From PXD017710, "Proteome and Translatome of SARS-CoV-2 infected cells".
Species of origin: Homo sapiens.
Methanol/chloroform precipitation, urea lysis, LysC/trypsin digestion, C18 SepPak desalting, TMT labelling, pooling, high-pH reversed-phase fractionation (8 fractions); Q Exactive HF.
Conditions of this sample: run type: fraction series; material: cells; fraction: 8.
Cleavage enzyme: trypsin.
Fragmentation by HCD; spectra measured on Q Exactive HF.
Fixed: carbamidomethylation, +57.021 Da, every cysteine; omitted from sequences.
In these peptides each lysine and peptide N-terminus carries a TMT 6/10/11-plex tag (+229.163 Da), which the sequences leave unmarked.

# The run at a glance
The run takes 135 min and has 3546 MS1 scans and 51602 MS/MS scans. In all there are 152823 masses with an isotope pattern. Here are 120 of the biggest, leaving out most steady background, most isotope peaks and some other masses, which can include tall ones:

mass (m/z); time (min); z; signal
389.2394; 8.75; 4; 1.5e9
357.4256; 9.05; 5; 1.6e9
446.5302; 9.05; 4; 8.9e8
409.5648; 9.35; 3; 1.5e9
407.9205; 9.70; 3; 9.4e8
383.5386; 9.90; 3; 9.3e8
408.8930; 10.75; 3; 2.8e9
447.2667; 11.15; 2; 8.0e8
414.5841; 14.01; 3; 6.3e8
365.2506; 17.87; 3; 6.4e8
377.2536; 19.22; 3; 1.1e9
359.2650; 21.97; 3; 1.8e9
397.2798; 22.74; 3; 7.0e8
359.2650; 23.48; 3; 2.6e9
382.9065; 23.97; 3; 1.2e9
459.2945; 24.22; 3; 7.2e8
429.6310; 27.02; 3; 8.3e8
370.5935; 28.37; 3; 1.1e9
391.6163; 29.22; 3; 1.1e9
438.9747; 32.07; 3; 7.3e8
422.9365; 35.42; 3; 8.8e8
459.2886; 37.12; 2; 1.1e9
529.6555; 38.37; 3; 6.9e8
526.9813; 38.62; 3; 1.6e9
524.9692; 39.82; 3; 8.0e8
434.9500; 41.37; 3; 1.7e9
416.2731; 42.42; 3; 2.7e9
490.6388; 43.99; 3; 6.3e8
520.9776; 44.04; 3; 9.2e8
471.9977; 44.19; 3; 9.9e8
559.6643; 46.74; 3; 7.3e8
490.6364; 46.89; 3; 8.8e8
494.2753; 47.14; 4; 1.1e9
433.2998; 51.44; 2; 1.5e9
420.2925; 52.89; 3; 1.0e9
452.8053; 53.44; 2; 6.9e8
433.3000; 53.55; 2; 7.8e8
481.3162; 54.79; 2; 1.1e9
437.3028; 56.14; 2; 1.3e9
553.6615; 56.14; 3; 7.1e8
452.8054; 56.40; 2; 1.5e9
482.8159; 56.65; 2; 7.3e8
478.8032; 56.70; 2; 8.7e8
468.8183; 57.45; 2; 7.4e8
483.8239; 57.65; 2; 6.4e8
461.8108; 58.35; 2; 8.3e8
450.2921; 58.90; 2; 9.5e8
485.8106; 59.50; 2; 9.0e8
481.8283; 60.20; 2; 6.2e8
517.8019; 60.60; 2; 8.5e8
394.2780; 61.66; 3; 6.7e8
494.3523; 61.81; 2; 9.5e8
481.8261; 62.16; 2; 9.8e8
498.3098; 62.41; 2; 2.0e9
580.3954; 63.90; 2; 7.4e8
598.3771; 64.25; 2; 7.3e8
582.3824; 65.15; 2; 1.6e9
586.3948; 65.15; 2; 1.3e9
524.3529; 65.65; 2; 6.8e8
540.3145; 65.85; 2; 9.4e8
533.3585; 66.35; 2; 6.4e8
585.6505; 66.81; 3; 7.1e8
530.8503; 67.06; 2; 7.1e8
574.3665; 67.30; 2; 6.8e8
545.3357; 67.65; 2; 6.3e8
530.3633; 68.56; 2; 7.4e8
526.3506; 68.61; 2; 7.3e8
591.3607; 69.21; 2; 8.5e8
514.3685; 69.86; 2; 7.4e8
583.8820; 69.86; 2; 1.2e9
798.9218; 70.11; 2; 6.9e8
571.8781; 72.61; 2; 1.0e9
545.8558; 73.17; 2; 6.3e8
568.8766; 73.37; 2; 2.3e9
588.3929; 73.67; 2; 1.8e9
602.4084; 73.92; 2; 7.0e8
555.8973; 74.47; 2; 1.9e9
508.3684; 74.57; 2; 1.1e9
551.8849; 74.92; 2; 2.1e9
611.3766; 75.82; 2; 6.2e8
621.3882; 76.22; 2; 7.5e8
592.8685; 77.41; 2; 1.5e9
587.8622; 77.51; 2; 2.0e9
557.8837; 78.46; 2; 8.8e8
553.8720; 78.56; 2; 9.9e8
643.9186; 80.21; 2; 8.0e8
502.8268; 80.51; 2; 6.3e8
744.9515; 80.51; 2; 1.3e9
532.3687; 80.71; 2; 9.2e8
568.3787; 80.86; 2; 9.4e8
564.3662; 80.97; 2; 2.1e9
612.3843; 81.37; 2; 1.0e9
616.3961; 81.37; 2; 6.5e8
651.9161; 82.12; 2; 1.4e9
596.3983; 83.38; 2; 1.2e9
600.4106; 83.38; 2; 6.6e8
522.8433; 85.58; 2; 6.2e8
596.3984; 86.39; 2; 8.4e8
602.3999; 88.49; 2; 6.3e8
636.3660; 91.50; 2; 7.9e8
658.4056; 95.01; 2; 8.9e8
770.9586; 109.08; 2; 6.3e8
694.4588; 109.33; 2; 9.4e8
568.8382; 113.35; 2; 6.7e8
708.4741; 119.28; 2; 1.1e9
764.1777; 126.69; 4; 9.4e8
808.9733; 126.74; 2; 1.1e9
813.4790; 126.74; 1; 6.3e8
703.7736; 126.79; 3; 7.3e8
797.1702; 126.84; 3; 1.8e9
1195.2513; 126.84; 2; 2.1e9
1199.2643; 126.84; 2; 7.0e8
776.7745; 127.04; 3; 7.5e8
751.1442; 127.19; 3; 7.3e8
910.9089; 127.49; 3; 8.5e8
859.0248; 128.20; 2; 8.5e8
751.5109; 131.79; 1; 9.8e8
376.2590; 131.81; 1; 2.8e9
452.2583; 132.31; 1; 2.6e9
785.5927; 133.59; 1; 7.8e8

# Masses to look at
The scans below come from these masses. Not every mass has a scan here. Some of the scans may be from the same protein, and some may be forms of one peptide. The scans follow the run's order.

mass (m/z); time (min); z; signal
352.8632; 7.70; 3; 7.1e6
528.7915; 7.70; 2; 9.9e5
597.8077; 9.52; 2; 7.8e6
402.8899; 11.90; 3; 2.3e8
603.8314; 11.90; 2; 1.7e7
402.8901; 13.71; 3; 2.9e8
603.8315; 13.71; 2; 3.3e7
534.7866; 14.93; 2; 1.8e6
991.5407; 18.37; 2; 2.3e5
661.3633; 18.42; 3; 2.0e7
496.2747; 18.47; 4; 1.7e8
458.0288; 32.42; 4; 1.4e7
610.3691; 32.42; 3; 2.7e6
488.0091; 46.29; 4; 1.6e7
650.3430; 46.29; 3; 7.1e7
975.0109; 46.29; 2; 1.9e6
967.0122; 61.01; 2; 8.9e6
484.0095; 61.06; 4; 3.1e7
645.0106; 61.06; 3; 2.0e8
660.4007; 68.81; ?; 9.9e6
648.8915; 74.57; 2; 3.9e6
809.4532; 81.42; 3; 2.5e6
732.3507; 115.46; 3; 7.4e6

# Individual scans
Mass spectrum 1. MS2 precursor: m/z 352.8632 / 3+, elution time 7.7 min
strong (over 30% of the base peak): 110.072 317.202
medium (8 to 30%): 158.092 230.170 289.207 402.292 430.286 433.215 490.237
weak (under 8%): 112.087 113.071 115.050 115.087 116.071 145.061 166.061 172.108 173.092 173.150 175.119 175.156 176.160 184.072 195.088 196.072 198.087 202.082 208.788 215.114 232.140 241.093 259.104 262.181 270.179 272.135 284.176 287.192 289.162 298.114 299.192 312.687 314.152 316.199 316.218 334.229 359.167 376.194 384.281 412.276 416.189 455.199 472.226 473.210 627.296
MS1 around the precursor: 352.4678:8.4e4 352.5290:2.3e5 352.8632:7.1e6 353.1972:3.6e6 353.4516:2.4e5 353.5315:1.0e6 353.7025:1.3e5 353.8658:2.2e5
Potential peptides:
#1 SIHGGSGGR (confidence 99%)
From: Keratin, type I cytoskeletal 19 (KRT19, P08727) (or a close relative)
Ion assignments:
ion	m/z
y1	175.12
y2	232.14
y3	289.16
y4	376.19
y5	433.22
y6	490.24
y7	627.30
y7^2	314.15
b1	317.20
b2	430.29
b3^2	284.18
b4^2	312.69
y1-17	158.09
y2-17	215.11
y3-17	272.14
y4-17	359.17
y5-17	416.19
y6-18	472.23
y6-17	473.21
b2-18	412.28
a1	289.21
a2	402.29
int(GG)	115.05
int(GS)	145.06
int(GGS-18)	184.07
int(HG)	195.09
int(GGS)	202.08
int(GGSG)	259.10
immonium H	110.07
immonium R-17	112.09
cleaved tag	230.17

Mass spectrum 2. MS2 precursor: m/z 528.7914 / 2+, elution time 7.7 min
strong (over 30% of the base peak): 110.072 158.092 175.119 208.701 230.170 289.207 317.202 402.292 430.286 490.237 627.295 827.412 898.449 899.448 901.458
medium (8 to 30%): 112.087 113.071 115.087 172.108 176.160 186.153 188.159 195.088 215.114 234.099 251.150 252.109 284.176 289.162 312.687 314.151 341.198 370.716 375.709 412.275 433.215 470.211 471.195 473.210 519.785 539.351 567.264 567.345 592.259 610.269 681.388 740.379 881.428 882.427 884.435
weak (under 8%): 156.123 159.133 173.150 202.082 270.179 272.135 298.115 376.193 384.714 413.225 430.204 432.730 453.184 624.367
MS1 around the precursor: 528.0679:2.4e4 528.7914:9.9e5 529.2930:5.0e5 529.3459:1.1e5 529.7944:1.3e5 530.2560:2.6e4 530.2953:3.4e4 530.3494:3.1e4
The same neutral mass as scan 1, in a different charge state and at about the same time. Shared peaks include that scan's b4^2, y1, y3, y4, y5, y6, y7 and y7^2.
Potential peptides:
#1 SIHGGSGGR (confidence 99%)
From: Keratin, type I cytoskeletal 19 (KRT19, P08727) (or a close relative)
Ion assignments:
ion	m/z
y1	175.12
y3	289.16
y4	376.19
y5	433.22
y6	490.24
y7	627.30
y7^2	314.15
y8	740.38
b1	317.20
b2	430.29
b3	567.35
b4	624.37
b4^2	312.69
b5	681.39
b5^2	341.20
b6^2	384.71
b7^2	413.23
y1-17	158.09
y2-17	215.11
y3-17	272.14
y6-17	473.21
y7-17	610.27
b2-18	412.28
b6-18^2	375.71
b8-18^2	432.73
a1	289.21
a2	402.29
a3	539.35
p-18^2	519.79
int(HG)	195.09
int(GGS)	202.08
int(IH)	251.15
int(HGG)	252.11
immonium H	110.07
immonium R-17	112.09
cleaved tag	230.17

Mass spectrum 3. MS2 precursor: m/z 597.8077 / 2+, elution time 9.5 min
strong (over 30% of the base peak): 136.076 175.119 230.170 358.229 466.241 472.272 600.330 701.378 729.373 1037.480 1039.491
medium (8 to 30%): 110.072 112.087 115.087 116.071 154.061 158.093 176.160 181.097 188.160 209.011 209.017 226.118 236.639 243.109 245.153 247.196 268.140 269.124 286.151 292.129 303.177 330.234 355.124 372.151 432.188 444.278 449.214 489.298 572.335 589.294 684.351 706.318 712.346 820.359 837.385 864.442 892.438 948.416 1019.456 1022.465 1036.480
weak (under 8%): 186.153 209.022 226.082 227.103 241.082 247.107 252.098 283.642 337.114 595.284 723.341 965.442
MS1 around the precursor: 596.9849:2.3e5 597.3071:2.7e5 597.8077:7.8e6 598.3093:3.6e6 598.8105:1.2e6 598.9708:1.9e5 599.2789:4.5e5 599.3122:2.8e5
Potential peptides:
#1 QNQEYQR (confidence 99%)
From: Keratin, type I cytoskeletal 19 (KRT19, P08727) (or a close relative)
Ion assignments:
ion	m/z
y1	175.12
y2	303.18
y3	466.24
y4	595.28
y5	723.34
y6	837.39
b1	358.23
b2	472.27
b3	600.33
b4	729.37
b5	892.44
y1-17	158.09
y2-17	286.15
y3-17	449.21
y5-17	706.32
y6-17	820.36
b4-17	712.35
a1	330.23
a2	444.28
a3	572.34
a4	701.38
a5	864.44
p-17^2	589.29
int(NQ)	243.11
int(YQ)	292.13
int(NQE)	372.15
immonium R-17	112.09
immonium Y	136.08
cleaved tag	230.17

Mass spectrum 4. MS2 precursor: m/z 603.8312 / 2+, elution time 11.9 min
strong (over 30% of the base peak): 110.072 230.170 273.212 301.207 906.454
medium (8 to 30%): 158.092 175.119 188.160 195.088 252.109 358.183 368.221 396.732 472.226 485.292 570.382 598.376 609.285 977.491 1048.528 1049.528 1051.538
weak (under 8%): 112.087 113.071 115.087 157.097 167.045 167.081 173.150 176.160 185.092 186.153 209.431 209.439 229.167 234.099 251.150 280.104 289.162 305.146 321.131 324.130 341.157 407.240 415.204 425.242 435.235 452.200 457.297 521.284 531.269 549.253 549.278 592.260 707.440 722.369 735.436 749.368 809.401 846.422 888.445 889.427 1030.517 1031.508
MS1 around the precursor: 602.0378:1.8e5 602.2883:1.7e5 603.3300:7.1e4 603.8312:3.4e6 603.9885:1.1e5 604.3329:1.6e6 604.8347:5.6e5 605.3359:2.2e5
Potential peptides:
#1 APSIHGGS(-18.01)GGR (confidence 90%)
From: Keratin, type I cytoskeletal 19 (KRT19, P08727) (or a close relative)
Ion assignments:
ion	m/z
y1	175.12
y3	289.16
y4	358.18
y5	415.20
y6	472.23
y7	609.29
y7^2	305.15
y8	722.37
y9	809.40
y10	906.45
b1	301.21
b3	485.29
b4	598.38
b5	735.44
b5^2	368.22
b6^2	396.73
b7^2	425.24
y1-17	158.09
y4-17	341.16
y7-17	592.26
y10-18	888.45
y10-17	889.43
a1	273.21
a3	457.30
a4	570.38
a5	707.44
int(PS-28)	157.10
int(PS-18)	167.08
int(PS)	185.09
int(HG)	195.09
int(IH)	251.15
int(HGG)	252.11
int(HGGS(-18.01))	321.13
int(PSIH)	435.24
int(PSIHGG)	549.28
immonium H	110.07
immonium R-17	112.09
cleaved tag	230.17

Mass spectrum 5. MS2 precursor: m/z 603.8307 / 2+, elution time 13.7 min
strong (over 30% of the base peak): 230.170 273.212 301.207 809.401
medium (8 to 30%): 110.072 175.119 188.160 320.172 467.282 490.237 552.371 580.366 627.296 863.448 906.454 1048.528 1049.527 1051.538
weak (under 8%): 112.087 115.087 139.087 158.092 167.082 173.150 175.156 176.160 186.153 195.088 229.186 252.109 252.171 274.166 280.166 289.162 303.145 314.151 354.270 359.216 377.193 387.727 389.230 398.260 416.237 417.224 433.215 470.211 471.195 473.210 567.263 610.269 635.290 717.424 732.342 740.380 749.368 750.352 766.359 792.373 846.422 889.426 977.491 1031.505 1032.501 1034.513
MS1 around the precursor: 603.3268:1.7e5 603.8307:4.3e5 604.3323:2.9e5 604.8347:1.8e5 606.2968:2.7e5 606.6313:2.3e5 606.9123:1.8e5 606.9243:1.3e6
The same precursor as scan 4, but 2 min later. A modification may sit on another residue here, which would move the fragments between the two sites. Shared peaks include scan 4's b1, y1, y3, y9 and y10.
Potential peptides:
#1 APS(-18.01)IHGGSGGR (confidence 90%)
From: Keratin, type I cytoskeletal 19 (KRT19, P08727) (or a close relative)
Ion assignments:
ion	m/z
y1	175.12
y3	289.16
y5	433.22
y6	490.24
y7	627.30
y7^2	314.15
y8	740.38
y9	809.40
y10	906.45
b1	301.21
b2	398.26
b3	467.28
b4	580.37
b5	717.42
b5^2	359.22
b6^2	387.73
b7^2	416.24
y1-17	158.09
y6-17	473.21
y7-17	610.27
y9-17	792.37
y10-17	889.43
a1	273.21
a4	552.37
int(PS(-18.01)-28)	139.09
int(PS(-18.01))	167.08
int(HG)	195.09
int(HGG)	252.11
int(PS(-18.01)I)	280.17
int(S(-18.01)IH)	320.17
int(S(-18.01)IHG)	377.19
int(PS(-18.01)IH)	417.22
immonium H	110.07
immonium R-17	112.09
cleaved tag	230.17

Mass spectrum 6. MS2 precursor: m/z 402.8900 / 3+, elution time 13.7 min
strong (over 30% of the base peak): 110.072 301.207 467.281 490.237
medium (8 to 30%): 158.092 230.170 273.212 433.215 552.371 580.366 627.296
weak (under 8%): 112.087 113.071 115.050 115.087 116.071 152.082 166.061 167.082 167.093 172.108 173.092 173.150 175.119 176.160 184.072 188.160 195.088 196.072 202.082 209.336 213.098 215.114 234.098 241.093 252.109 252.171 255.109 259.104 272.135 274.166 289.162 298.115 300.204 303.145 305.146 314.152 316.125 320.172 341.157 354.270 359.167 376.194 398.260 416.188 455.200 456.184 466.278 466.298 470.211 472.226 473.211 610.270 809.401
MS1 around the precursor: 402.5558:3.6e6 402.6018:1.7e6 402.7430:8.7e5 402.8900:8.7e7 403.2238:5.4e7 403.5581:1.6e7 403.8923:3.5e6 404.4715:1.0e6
Same neutral mass as scan 4, at another charge, but 2 min later. A modification may sit on another residue here, which would move the fragments between the two sites. Shared peaks include scan 4's b1, y1, y3 and y9.
Potential peptides:
#1 APS(-18.01)IHGGSGGR (confidence 90%)
From: Keratin, type I cytoskeletal 19 (KRT19, P08727) (or a close relative)
Ion assignments:
ion	m/z
y1	175.12
y3	289.16
y4	376.19
y5	433.22
y6	490.24
y7	627.30
y7^2	314.15
y9	809.40
b1	301.21
b2	398.26
b3	467.28
b4	580.37
y1-17	158.09
y2-17	215.11
y3-17	272.14
y4-17	359.17
y5-17	416.19
y6-18	472.23
y6-17	473.21
y7-17	610.27
y7-18^2	305.15
a1	273.21
a4	552.37
int(GG)	115.05
int(PS(-18.01))	167.08
int(HG-28)	167.09
int(GGS-18)	184.07
int(HG)	195.09
int(GGS)	202.08
int(HGG)	252.11
int(GGSG)	259.10
int(S(-18.01)IH)	320.17
immonium H	110.07
immonium R-17	112.09
cleaved tag	230.17

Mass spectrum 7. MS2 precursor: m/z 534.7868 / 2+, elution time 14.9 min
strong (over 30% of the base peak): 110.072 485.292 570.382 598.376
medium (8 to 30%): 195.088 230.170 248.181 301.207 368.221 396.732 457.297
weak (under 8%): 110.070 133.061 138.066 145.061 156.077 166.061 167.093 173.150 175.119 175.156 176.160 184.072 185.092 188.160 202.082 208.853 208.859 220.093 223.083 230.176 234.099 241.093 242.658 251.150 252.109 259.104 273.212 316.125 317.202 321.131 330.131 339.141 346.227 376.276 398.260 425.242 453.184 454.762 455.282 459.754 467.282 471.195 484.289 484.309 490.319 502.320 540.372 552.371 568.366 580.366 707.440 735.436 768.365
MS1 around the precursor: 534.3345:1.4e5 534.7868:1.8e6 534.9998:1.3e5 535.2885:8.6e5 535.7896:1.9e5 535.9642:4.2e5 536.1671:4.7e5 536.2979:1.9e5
Relative to scan 5, the neutral mass is about 138.09 Da lighter. Shared peaks include scan 5's b1 and b2. Shifted by that mass: that scan's y10 to 768.37 (y9 here).
Potential peptides:
#1 APSIHGGSGG (confidence 99%)
From: Keratin, type I cytoskeletal 19 (KRT19, P08727) (or a close relative)
Ion assignments:
ion	m/z
y2	133.06
y3	220.09
y6	471.20
y9	768.37
b1	301.21
b2	398.26
b3	485.29
b4	598.38
b5	735.44
b5^2	368.22
b6^2	396.73
b7^2	425.24
y3-18	202.08
y4-18	259.10
y5-18	316.13
y6-18	453.18
b3-18	467.28
b4-18	580.37
b8-18^2	459.75
a1	273.21
a3	457.30
a4	570.38
a5	707.44
int(GS)	145.06
int(HG-28)	167.09
int(PS)	185.09
int(HG)	195.09
int(IH)	251.15
int(HGG)	252.11
int(HGGS)	339.14
immonium H	110.07
cleaved tag	230.17

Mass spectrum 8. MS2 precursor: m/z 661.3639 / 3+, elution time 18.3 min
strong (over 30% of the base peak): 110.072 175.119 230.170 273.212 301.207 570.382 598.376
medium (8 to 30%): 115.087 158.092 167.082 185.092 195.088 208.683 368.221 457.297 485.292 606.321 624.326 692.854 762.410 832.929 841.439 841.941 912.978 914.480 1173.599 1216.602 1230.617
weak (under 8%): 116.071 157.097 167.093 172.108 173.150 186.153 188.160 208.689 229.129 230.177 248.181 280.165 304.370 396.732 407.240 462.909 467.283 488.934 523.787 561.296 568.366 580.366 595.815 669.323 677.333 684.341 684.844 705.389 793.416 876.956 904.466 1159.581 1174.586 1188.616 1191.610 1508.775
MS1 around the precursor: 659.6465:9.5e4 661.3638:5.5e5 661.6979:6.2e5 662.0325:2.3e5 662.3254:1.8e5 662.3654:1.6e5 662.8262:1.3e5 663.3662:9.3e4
Compared with scan 7, this peptide measures about 913.51 Da heavier. Recurring here: that scan's b1, b3, b4, b5^2 and b6^2.
Potential peptides:
#1 APSIHGGSGGR(+14.02)GVSVSSAR (confidence 85%)
From: Keratin, type I cytoskeletal 19 (KRT19, P08727) (or a close relative)
Ion assignments:
ion	m/z
y1	175.12
y6	606.32
y7	705.39
y8	762.41
y11^2	523.79
y13^2	595.82
y14^2	624.33
y15^2	692.85
y18^2	841.44
y18^3	561.30
b1	301.21
b3	485.29
b4	598.38
b5^2	368.22
b6^2	396.73
y1-17	158.09
y2-17	229.13
y13-17	1173.60
y14-17	1230.62
y15-17^2	684.34
y18-17^2	832.93
b3-18	467.28
b4-18	580.37
a1	273.21
a3	457.30
a4	570.38
int(GV)	157.10
int(PS-18)	167.08
int(HG-28)	167.09
int(PS)	185.09
int(HG)	195.09
immonium H	110.07
cleaved tag	230.17
y15-17^2 isotope	684.84
y18^2 isotope	841.94

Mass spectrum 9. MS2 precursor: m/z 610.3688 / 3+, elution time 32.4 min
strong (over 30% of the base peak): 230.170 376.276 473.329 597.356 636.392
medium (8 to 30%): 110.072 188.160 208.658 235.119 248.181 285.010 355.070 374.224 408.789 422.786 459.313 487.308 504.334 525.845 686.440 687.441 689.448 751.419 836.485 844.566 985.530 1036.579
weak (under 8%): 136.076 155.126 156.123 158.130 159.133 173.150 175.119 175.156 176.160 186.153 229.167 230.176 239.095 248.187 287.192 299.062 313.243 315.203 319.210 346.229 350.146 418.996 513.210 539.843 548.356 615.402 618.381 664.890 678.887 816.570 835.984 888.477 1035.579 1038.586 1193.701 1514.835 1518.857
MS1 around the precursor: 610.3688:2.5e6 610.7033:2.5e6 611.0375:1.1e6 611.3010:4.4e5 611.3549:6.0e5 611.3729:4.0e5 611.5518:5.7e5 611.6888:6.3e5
Potential peptides:
#1 GSLKPHDYPK (confidence 99%)
From: Phytanoyl-CoA dioxygenase, peroxisomal (PHYH, O14832)
Ion assignments:
ion	m/z
y1	376.28
y2	473.33
y3	636.39
y4	751.42
y5	888.48
y6	985.53
b1	287.19
b2	374.22
b3	487.31
b4	844.57
b4^2	422.79
b6^2	539.84
b7	1193.70
b7^2	597.36
b8^2	678.89
y3-18	618.38
a2	346.23
a3	459.31
a4	816.57
int(PH)	235.12
int(PHD)	350.15
int(PHDY)	513.21
immonium H	110.07
immonium Y	136.08
cleaved tag	230.17

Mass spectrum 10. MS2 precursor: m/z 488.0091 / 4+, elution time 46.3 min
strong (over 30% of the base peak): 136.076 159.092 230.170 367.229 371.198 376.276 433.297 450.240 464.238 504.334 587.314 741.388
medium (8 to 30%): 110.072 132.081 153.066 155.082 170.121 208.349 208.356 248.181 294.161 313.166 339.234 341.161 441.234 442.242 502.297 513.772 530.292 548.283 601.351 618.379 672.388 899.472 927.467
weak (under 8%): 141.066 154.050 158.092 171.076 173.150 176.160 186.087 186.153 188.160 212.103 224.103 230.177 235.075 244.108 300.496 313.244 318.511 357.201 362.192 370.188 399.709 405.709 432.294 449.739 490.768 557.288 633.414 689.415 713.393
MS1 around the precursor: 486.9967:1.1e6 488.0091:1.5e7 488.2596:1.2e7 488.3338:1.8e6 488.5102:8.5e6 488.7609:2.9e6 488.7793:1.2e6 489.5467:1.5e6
Potential peptides:
#1 HYGPGWVSM(+15.99)ANAGK (confidence 99%)
From: Peptidyl-prolyl cis-trans isomerase B (PPIB, P23284)
Ion assignments:
ion	m/z
y1	376.28
y2	433.30
y3	504.33
y4	618.38
y5	689.42
b1	367.23
b2	530.29
b3	587.31
b3^2	294.16
b5	741.39
b5^2	371.20
b6	927.47
b6^2	464.24
b7^2	513.77
b8^2	557.29
y4-17	601.35
y5-17	672.39
b5-18^2	362.19
b8-18^2	548.28
a1	339.23
a2	502.30
a5	713.39
a6	899.47
int(GP)	155.08
int(AN-28)	158.09
int(AN)	186.09
int(GPG)	212.10
int(SM(+15.99))	235.08
int(GW)	244.11
int(PGW)	341.16
immonium H	110.07
immonium Y	136.08
immonium W	159.09
cleaved tag	230.17

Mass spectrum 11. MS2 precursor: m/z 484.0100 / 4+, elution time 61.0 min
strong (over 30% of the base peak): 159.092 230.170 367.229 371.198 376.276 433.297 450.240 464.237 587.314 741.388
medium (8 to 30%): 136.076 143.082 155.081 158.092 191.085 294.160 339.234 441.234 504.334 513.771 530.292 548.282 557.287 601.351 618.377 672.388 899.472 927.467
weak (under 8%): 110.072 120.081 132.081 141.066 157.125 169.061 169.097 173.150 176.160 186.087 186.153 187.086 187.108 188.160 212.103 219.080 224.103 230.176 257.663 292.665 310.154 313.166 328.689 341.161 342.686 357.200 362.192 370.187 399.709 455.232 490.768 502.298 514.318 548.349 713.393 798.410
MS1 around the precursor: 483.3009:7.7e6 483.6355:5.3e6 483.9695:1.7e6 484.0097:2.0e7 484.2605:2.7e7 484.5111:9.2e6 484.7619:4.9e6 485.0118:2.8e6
Compared with scan 10, this peptide measures about 16.00 Da lighter. Recurring here: that scan's b6, b6^2, b7^2, b8^2, y1, y2, y3 and y4.
Potential peptides:
#1 HYGPGWVSMANAGK (confidence 99%)
From: Peptidyl-prolyl cis-trans isomerase B (PPIB, P23284)
Ion assignments:
ion	m/z
y1	376.28
y2	433.30
y3	504.33
y4	618.38
b1	367.23
b2	530.29
b3	587.31
b3^2	294.16
b4^2	342.69
b5	741.39
b5^2	371.20
b6	927.47
b6^2	464.24
b7^2	513.77
b8^2	557.29
y4-17	601.35
y5-17	672.39
b5-18^2	362.19
b6-18^2	455.23
b8-18^2	548.28
a1	339.23
a2	502.30
a5	713.39
a6	899.47
int(GP)	155.08
int(AN-28)	158.09
int(VS-18)	169.10
int(AN)	186.09
int(VS)	187.11
int(SM-28)	191.09
int(GPG)	212.10
int(SM)	219.08
int(PGW)	341.16
immonium H	110.07
immonium Y	136.08
immonium W	159.09
cleaved tag	230.17

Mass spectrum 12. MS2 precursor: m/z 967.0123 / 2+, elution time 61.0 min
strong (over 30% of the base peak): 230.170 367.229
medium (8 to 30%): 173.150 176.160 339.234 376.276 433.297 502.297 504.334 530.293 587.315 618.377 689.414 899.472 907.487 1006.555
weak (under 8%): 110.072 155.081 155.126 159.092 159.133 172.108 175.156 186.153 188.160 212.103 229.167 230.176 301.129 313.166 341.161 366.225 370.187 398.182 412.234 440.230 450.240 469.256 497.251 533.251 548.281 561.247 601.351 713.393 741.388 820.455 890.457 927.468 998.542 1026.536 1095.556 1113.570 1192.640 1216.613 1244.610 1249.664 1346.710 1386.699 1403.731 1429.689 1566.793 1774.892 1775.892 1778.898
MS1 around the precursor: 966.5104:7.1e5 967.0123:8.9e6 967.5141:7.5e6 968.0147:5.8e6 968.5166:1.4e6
The same neutral mass as scan 11, in a different charge state and at about the same time. Shared peaks include scan 11's b2, b3, b5, b6, y1, y2, y3 and y4.
Potential peptides:
#1 HYGPGWVSMANAGK (confidence 99%)
From: Peptidyl-prolyl cis-trans isomerase B (PPIB, P23284)
Ion assignments:
ion	m/z
y1	376.28
y2	433.30
y3	504.33
y4	618.38
y5	689.41
y6	820.46
y7	907.49
y8	1006.56
y9	1192.64
y10	1249.66
y11	1346.71
y12	1403.73
y13	1566.79
b1	367.23
b2	530.29
b3	587.32
b5	741.39
b6	927.47
b7	1026.54
b8	1113.57
b9	1244.61
b11	1429.69
y4-17	601.35
y7-17	890.46
y12-17	1386.70
b8-18	1095.56
b8-18^2	548.28
a1	339.23
a2	502.30
a5	713.39
a6	899.47
a7	998.54
a9	1216.61
int(GP)	155.08
int(GPG)	212.10
int(PGW)	341.16
int(GPGW)	398.18
int(PGWV)	440.23
immonium H	110.07
immonium W	159.09
cleaved tag	230.17

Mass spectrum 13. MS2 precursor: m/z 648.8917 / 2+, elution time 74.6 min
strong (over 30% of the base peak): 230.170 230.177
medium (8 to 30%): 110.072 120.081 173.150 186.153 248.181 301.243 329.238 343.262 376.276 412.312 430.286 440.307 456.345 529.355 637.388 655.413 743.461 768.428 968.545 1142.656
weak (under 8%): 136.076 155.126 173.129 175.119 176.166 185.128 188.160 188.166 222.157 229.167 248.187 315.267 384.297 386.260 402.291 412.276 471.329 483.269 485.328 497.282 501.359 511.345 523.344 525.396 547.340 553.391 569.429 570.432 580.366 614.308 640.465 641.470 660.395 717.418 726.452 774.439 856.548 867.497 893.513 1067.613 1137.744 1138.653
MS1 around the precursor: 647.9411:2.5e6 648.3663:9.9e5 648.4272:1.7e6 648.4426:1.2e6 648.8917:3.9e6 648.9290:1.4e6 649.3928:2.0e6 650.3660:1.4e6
Potential peptides:
#1 VTVMGGFK (confidence 99%)
From: Glycoprotein hormones alpha chain (CGA, P01215)
Ion assignments:
ion	m/z
y1	376.28
y2	523.34
y3	580.37
y4	637.39
y5	768.43
y6	867.50
y7	968.55
b1	329.24
b2	430.29
b3	529.36
b4	660.40
b5	717.42
b6	774.44
b2-18	412.28
b3-18	511.35
a1	301.24
a2	402.29
a3	501.36
immonium F	120.08
cleaved tag	230.17

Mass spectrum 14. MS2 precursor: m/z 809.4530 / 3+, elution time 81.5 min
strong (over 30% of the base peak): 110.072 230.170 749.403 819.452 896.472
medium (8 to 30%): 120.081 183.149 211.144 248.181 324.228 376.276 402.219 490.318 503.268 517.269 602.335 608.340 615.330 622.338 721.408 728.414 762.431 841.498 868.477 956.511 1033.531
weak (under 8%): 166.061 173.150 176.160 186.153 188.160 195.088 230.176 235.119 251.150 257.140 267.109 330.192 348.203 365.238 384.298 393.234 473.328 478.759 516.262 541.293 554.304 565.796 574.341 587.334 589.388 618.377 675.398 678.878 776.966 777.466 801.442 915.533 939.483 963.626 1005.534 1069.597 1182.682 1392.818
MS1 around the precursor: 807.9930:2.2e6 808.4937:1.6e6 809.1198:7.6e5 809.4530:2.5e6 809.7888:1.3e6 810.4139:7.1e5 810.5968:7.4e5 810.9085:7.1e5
Potential peptides:
#1 GDTVFFHPLLIHGSGQNK with an M+1 precursor (confidence 99%)
From: Phytanoyl-CoA dioxygenase, peroxisomal (PHYH, O14832)
Ion assignments:
ion	m/z
y1	376.28
y2	490.32
y3	618.38
y4	675.40
y5	762.43
y6	819.45
y7	956.51
y7^2	478.76
y8	1069.60
y9	1182.68
y11	1392.82
b2	402.22
b3	503.27
b4	602.34
b5	749.40
b6	896.47
b7	1033.53
b7^2	517.27
b8^2	565.80
b9^2	622.34
b10^2	678.88
y6-18	801.44
y7-17	939.48
a4	574.34
a5	721.41
a6	868.48
a7	1005.53
int(PL-28)	183.15
int(HG)	195.09
int(PL)	211.14
int(HP)	235.12
int(IH)	251.15
int(PLL)	324.23
int(HPL)	348.20
immonium H	110.07
immonium F	120.08
cleaved tag	230.17

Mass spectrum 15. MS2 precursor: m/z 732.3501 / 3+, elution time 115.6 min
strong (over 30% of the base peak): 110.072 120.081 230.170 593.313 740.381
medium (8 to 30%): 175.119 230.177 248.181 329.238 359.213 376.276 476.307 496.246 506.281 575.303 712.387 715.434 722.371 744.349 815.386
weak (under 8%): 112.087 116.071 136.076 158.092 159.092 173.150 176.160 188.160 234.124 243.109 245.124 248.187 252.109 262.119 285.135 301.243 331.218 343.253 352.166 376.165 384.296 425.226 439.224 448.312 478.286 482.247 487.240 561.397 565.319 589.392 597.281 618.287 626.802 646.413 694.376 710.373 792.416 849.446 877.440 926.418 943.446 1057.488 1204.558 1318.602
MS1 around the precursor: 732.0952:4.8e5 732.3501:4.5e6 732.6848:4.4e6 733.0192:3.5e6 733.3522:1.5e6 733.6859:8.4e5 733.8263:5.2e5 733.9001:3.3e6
Potential peptides:
#1 EFSFHNFNQAFGFMSR (confidence 99%)
From: Pterin-4-alpha-carbinolamine dehydratase 2 (PCBD2, Q9H0N5)
Ion assignments:
ion	m/z
y1	175.12
y5	597.28
y6	744.35
y7	815.39
y8	943.45
y9	1057.49
y10	1204.56
y11	1318.60
b1	359.21
b2	506.28
b3	593.31
b4	740.38
b5	877.44
b5^2	439.22
b6^2	496.25
b8^2	626.80
y1-17	158.09
y2-17	245.12
y3-17	376.17
y4-17^2	262.12
y8-17	926.42
b3-18	575.30
b4-18	722.37
b6-18^2	487.24
b8-17^2	618.29
a1	331.22
a2	478.29
a3	565.32
a4	712.39
a5	849.45
int(NQ)	243.11
int(HN)	252.11
int(FH)	285.14
int(FGF)	352.17
immonium H	110.07
immonium R-17	112.09
immonium F	120.08
cleaved tag	230.17

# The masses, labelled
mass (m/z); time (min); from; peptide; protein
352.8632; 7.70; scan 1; SIHGGSGGR; KRT19 (or a close relative)
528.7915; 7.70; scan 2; SIHGGSGGR; KRT19 (or a close relative)
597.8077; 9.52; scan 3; QNQEYQR; KRT19 (or a close relative)
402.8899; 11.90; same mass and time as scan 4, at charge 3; APSIHGGS(-18.01)GGR; KRT19 (or a close relative)
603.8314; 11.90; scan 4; APSIHGGS(-18.01)GGR; KRT19 (or a close relative)
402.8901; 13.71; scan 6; APS(-18.01)IHGGSGGR; KRT19 (or a close relative)
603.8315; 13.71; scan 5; APS(-18.01)IHGGSGGR; KRT19 (or a close relative)
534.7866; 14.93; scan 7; APSIHGGSGG; KRT19 (or a close relative)
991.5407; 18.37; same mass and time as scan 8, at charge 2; APSIHGGSGGR(+14.02)GVSVSSAR; KRT19 (or a close relative)
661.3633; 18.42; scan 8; APSIHGGSGGR(+14.02)GVSVSSAR; KRT19 (or a close relative)
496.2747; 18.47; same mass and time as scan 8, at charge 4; APSIHGGSGGR(+14.02)GVSVSSAR; KRT19 (or a close relative)
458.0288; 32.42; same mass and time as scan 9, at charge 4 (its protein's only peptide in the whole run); GSLKPHDYPK; PHYH (rests on one peptide)
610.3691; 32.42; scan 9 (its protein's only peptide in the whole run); GSLKPHDYPK; PHYH (rests on one peptide)
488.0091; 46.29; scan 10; HYGPGWVSM(+15.99)ANAGK; PPIB
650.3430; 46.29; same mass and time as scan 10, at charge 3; HYGPGWVSM(+15.99)ANAGK; PPIB
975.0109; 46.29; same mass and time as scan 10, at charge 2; HYGPGWVSM(+15.99)ANAGK; PPIB
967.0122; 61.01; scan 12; HYGPGWVSMANAGK; PPIB
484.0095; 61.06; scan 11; HYGPGWVSMANAGK; PPIB
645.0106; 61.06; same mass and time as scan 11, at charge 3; HYGPGWVSMANAGK; PPIB
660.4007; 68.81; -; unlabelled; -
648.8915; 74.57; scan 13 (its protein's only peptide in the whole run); VTVMGGFK; CGA (rests on one peptide)
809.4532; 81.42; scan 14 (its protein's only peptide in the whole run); GDTVFFHPLLIHGSGQNK with an M+1 precursor; PHYH (rests on one peptide)
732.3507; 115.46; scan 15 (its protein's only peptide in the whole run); EFSFHNFNQAFGFMSR; PCBD2 (rests on one peptide)

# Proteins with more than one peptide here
- Scans 1, 2, 3, 4, 5, 6, 7 and 8: 5 peptides of Keratin, type I cytoskeletal 19 (KRT19, P08727). These scans cover residues 33-51 and 359-365 of its 400 residues.
- Scans 9 and 14: 2 peptides of Phytanoyl-CoA dioxygenase, peroxisomal (PHYH, O14832). These scans cover residues 215-224 and 253-270 of its 338 residues.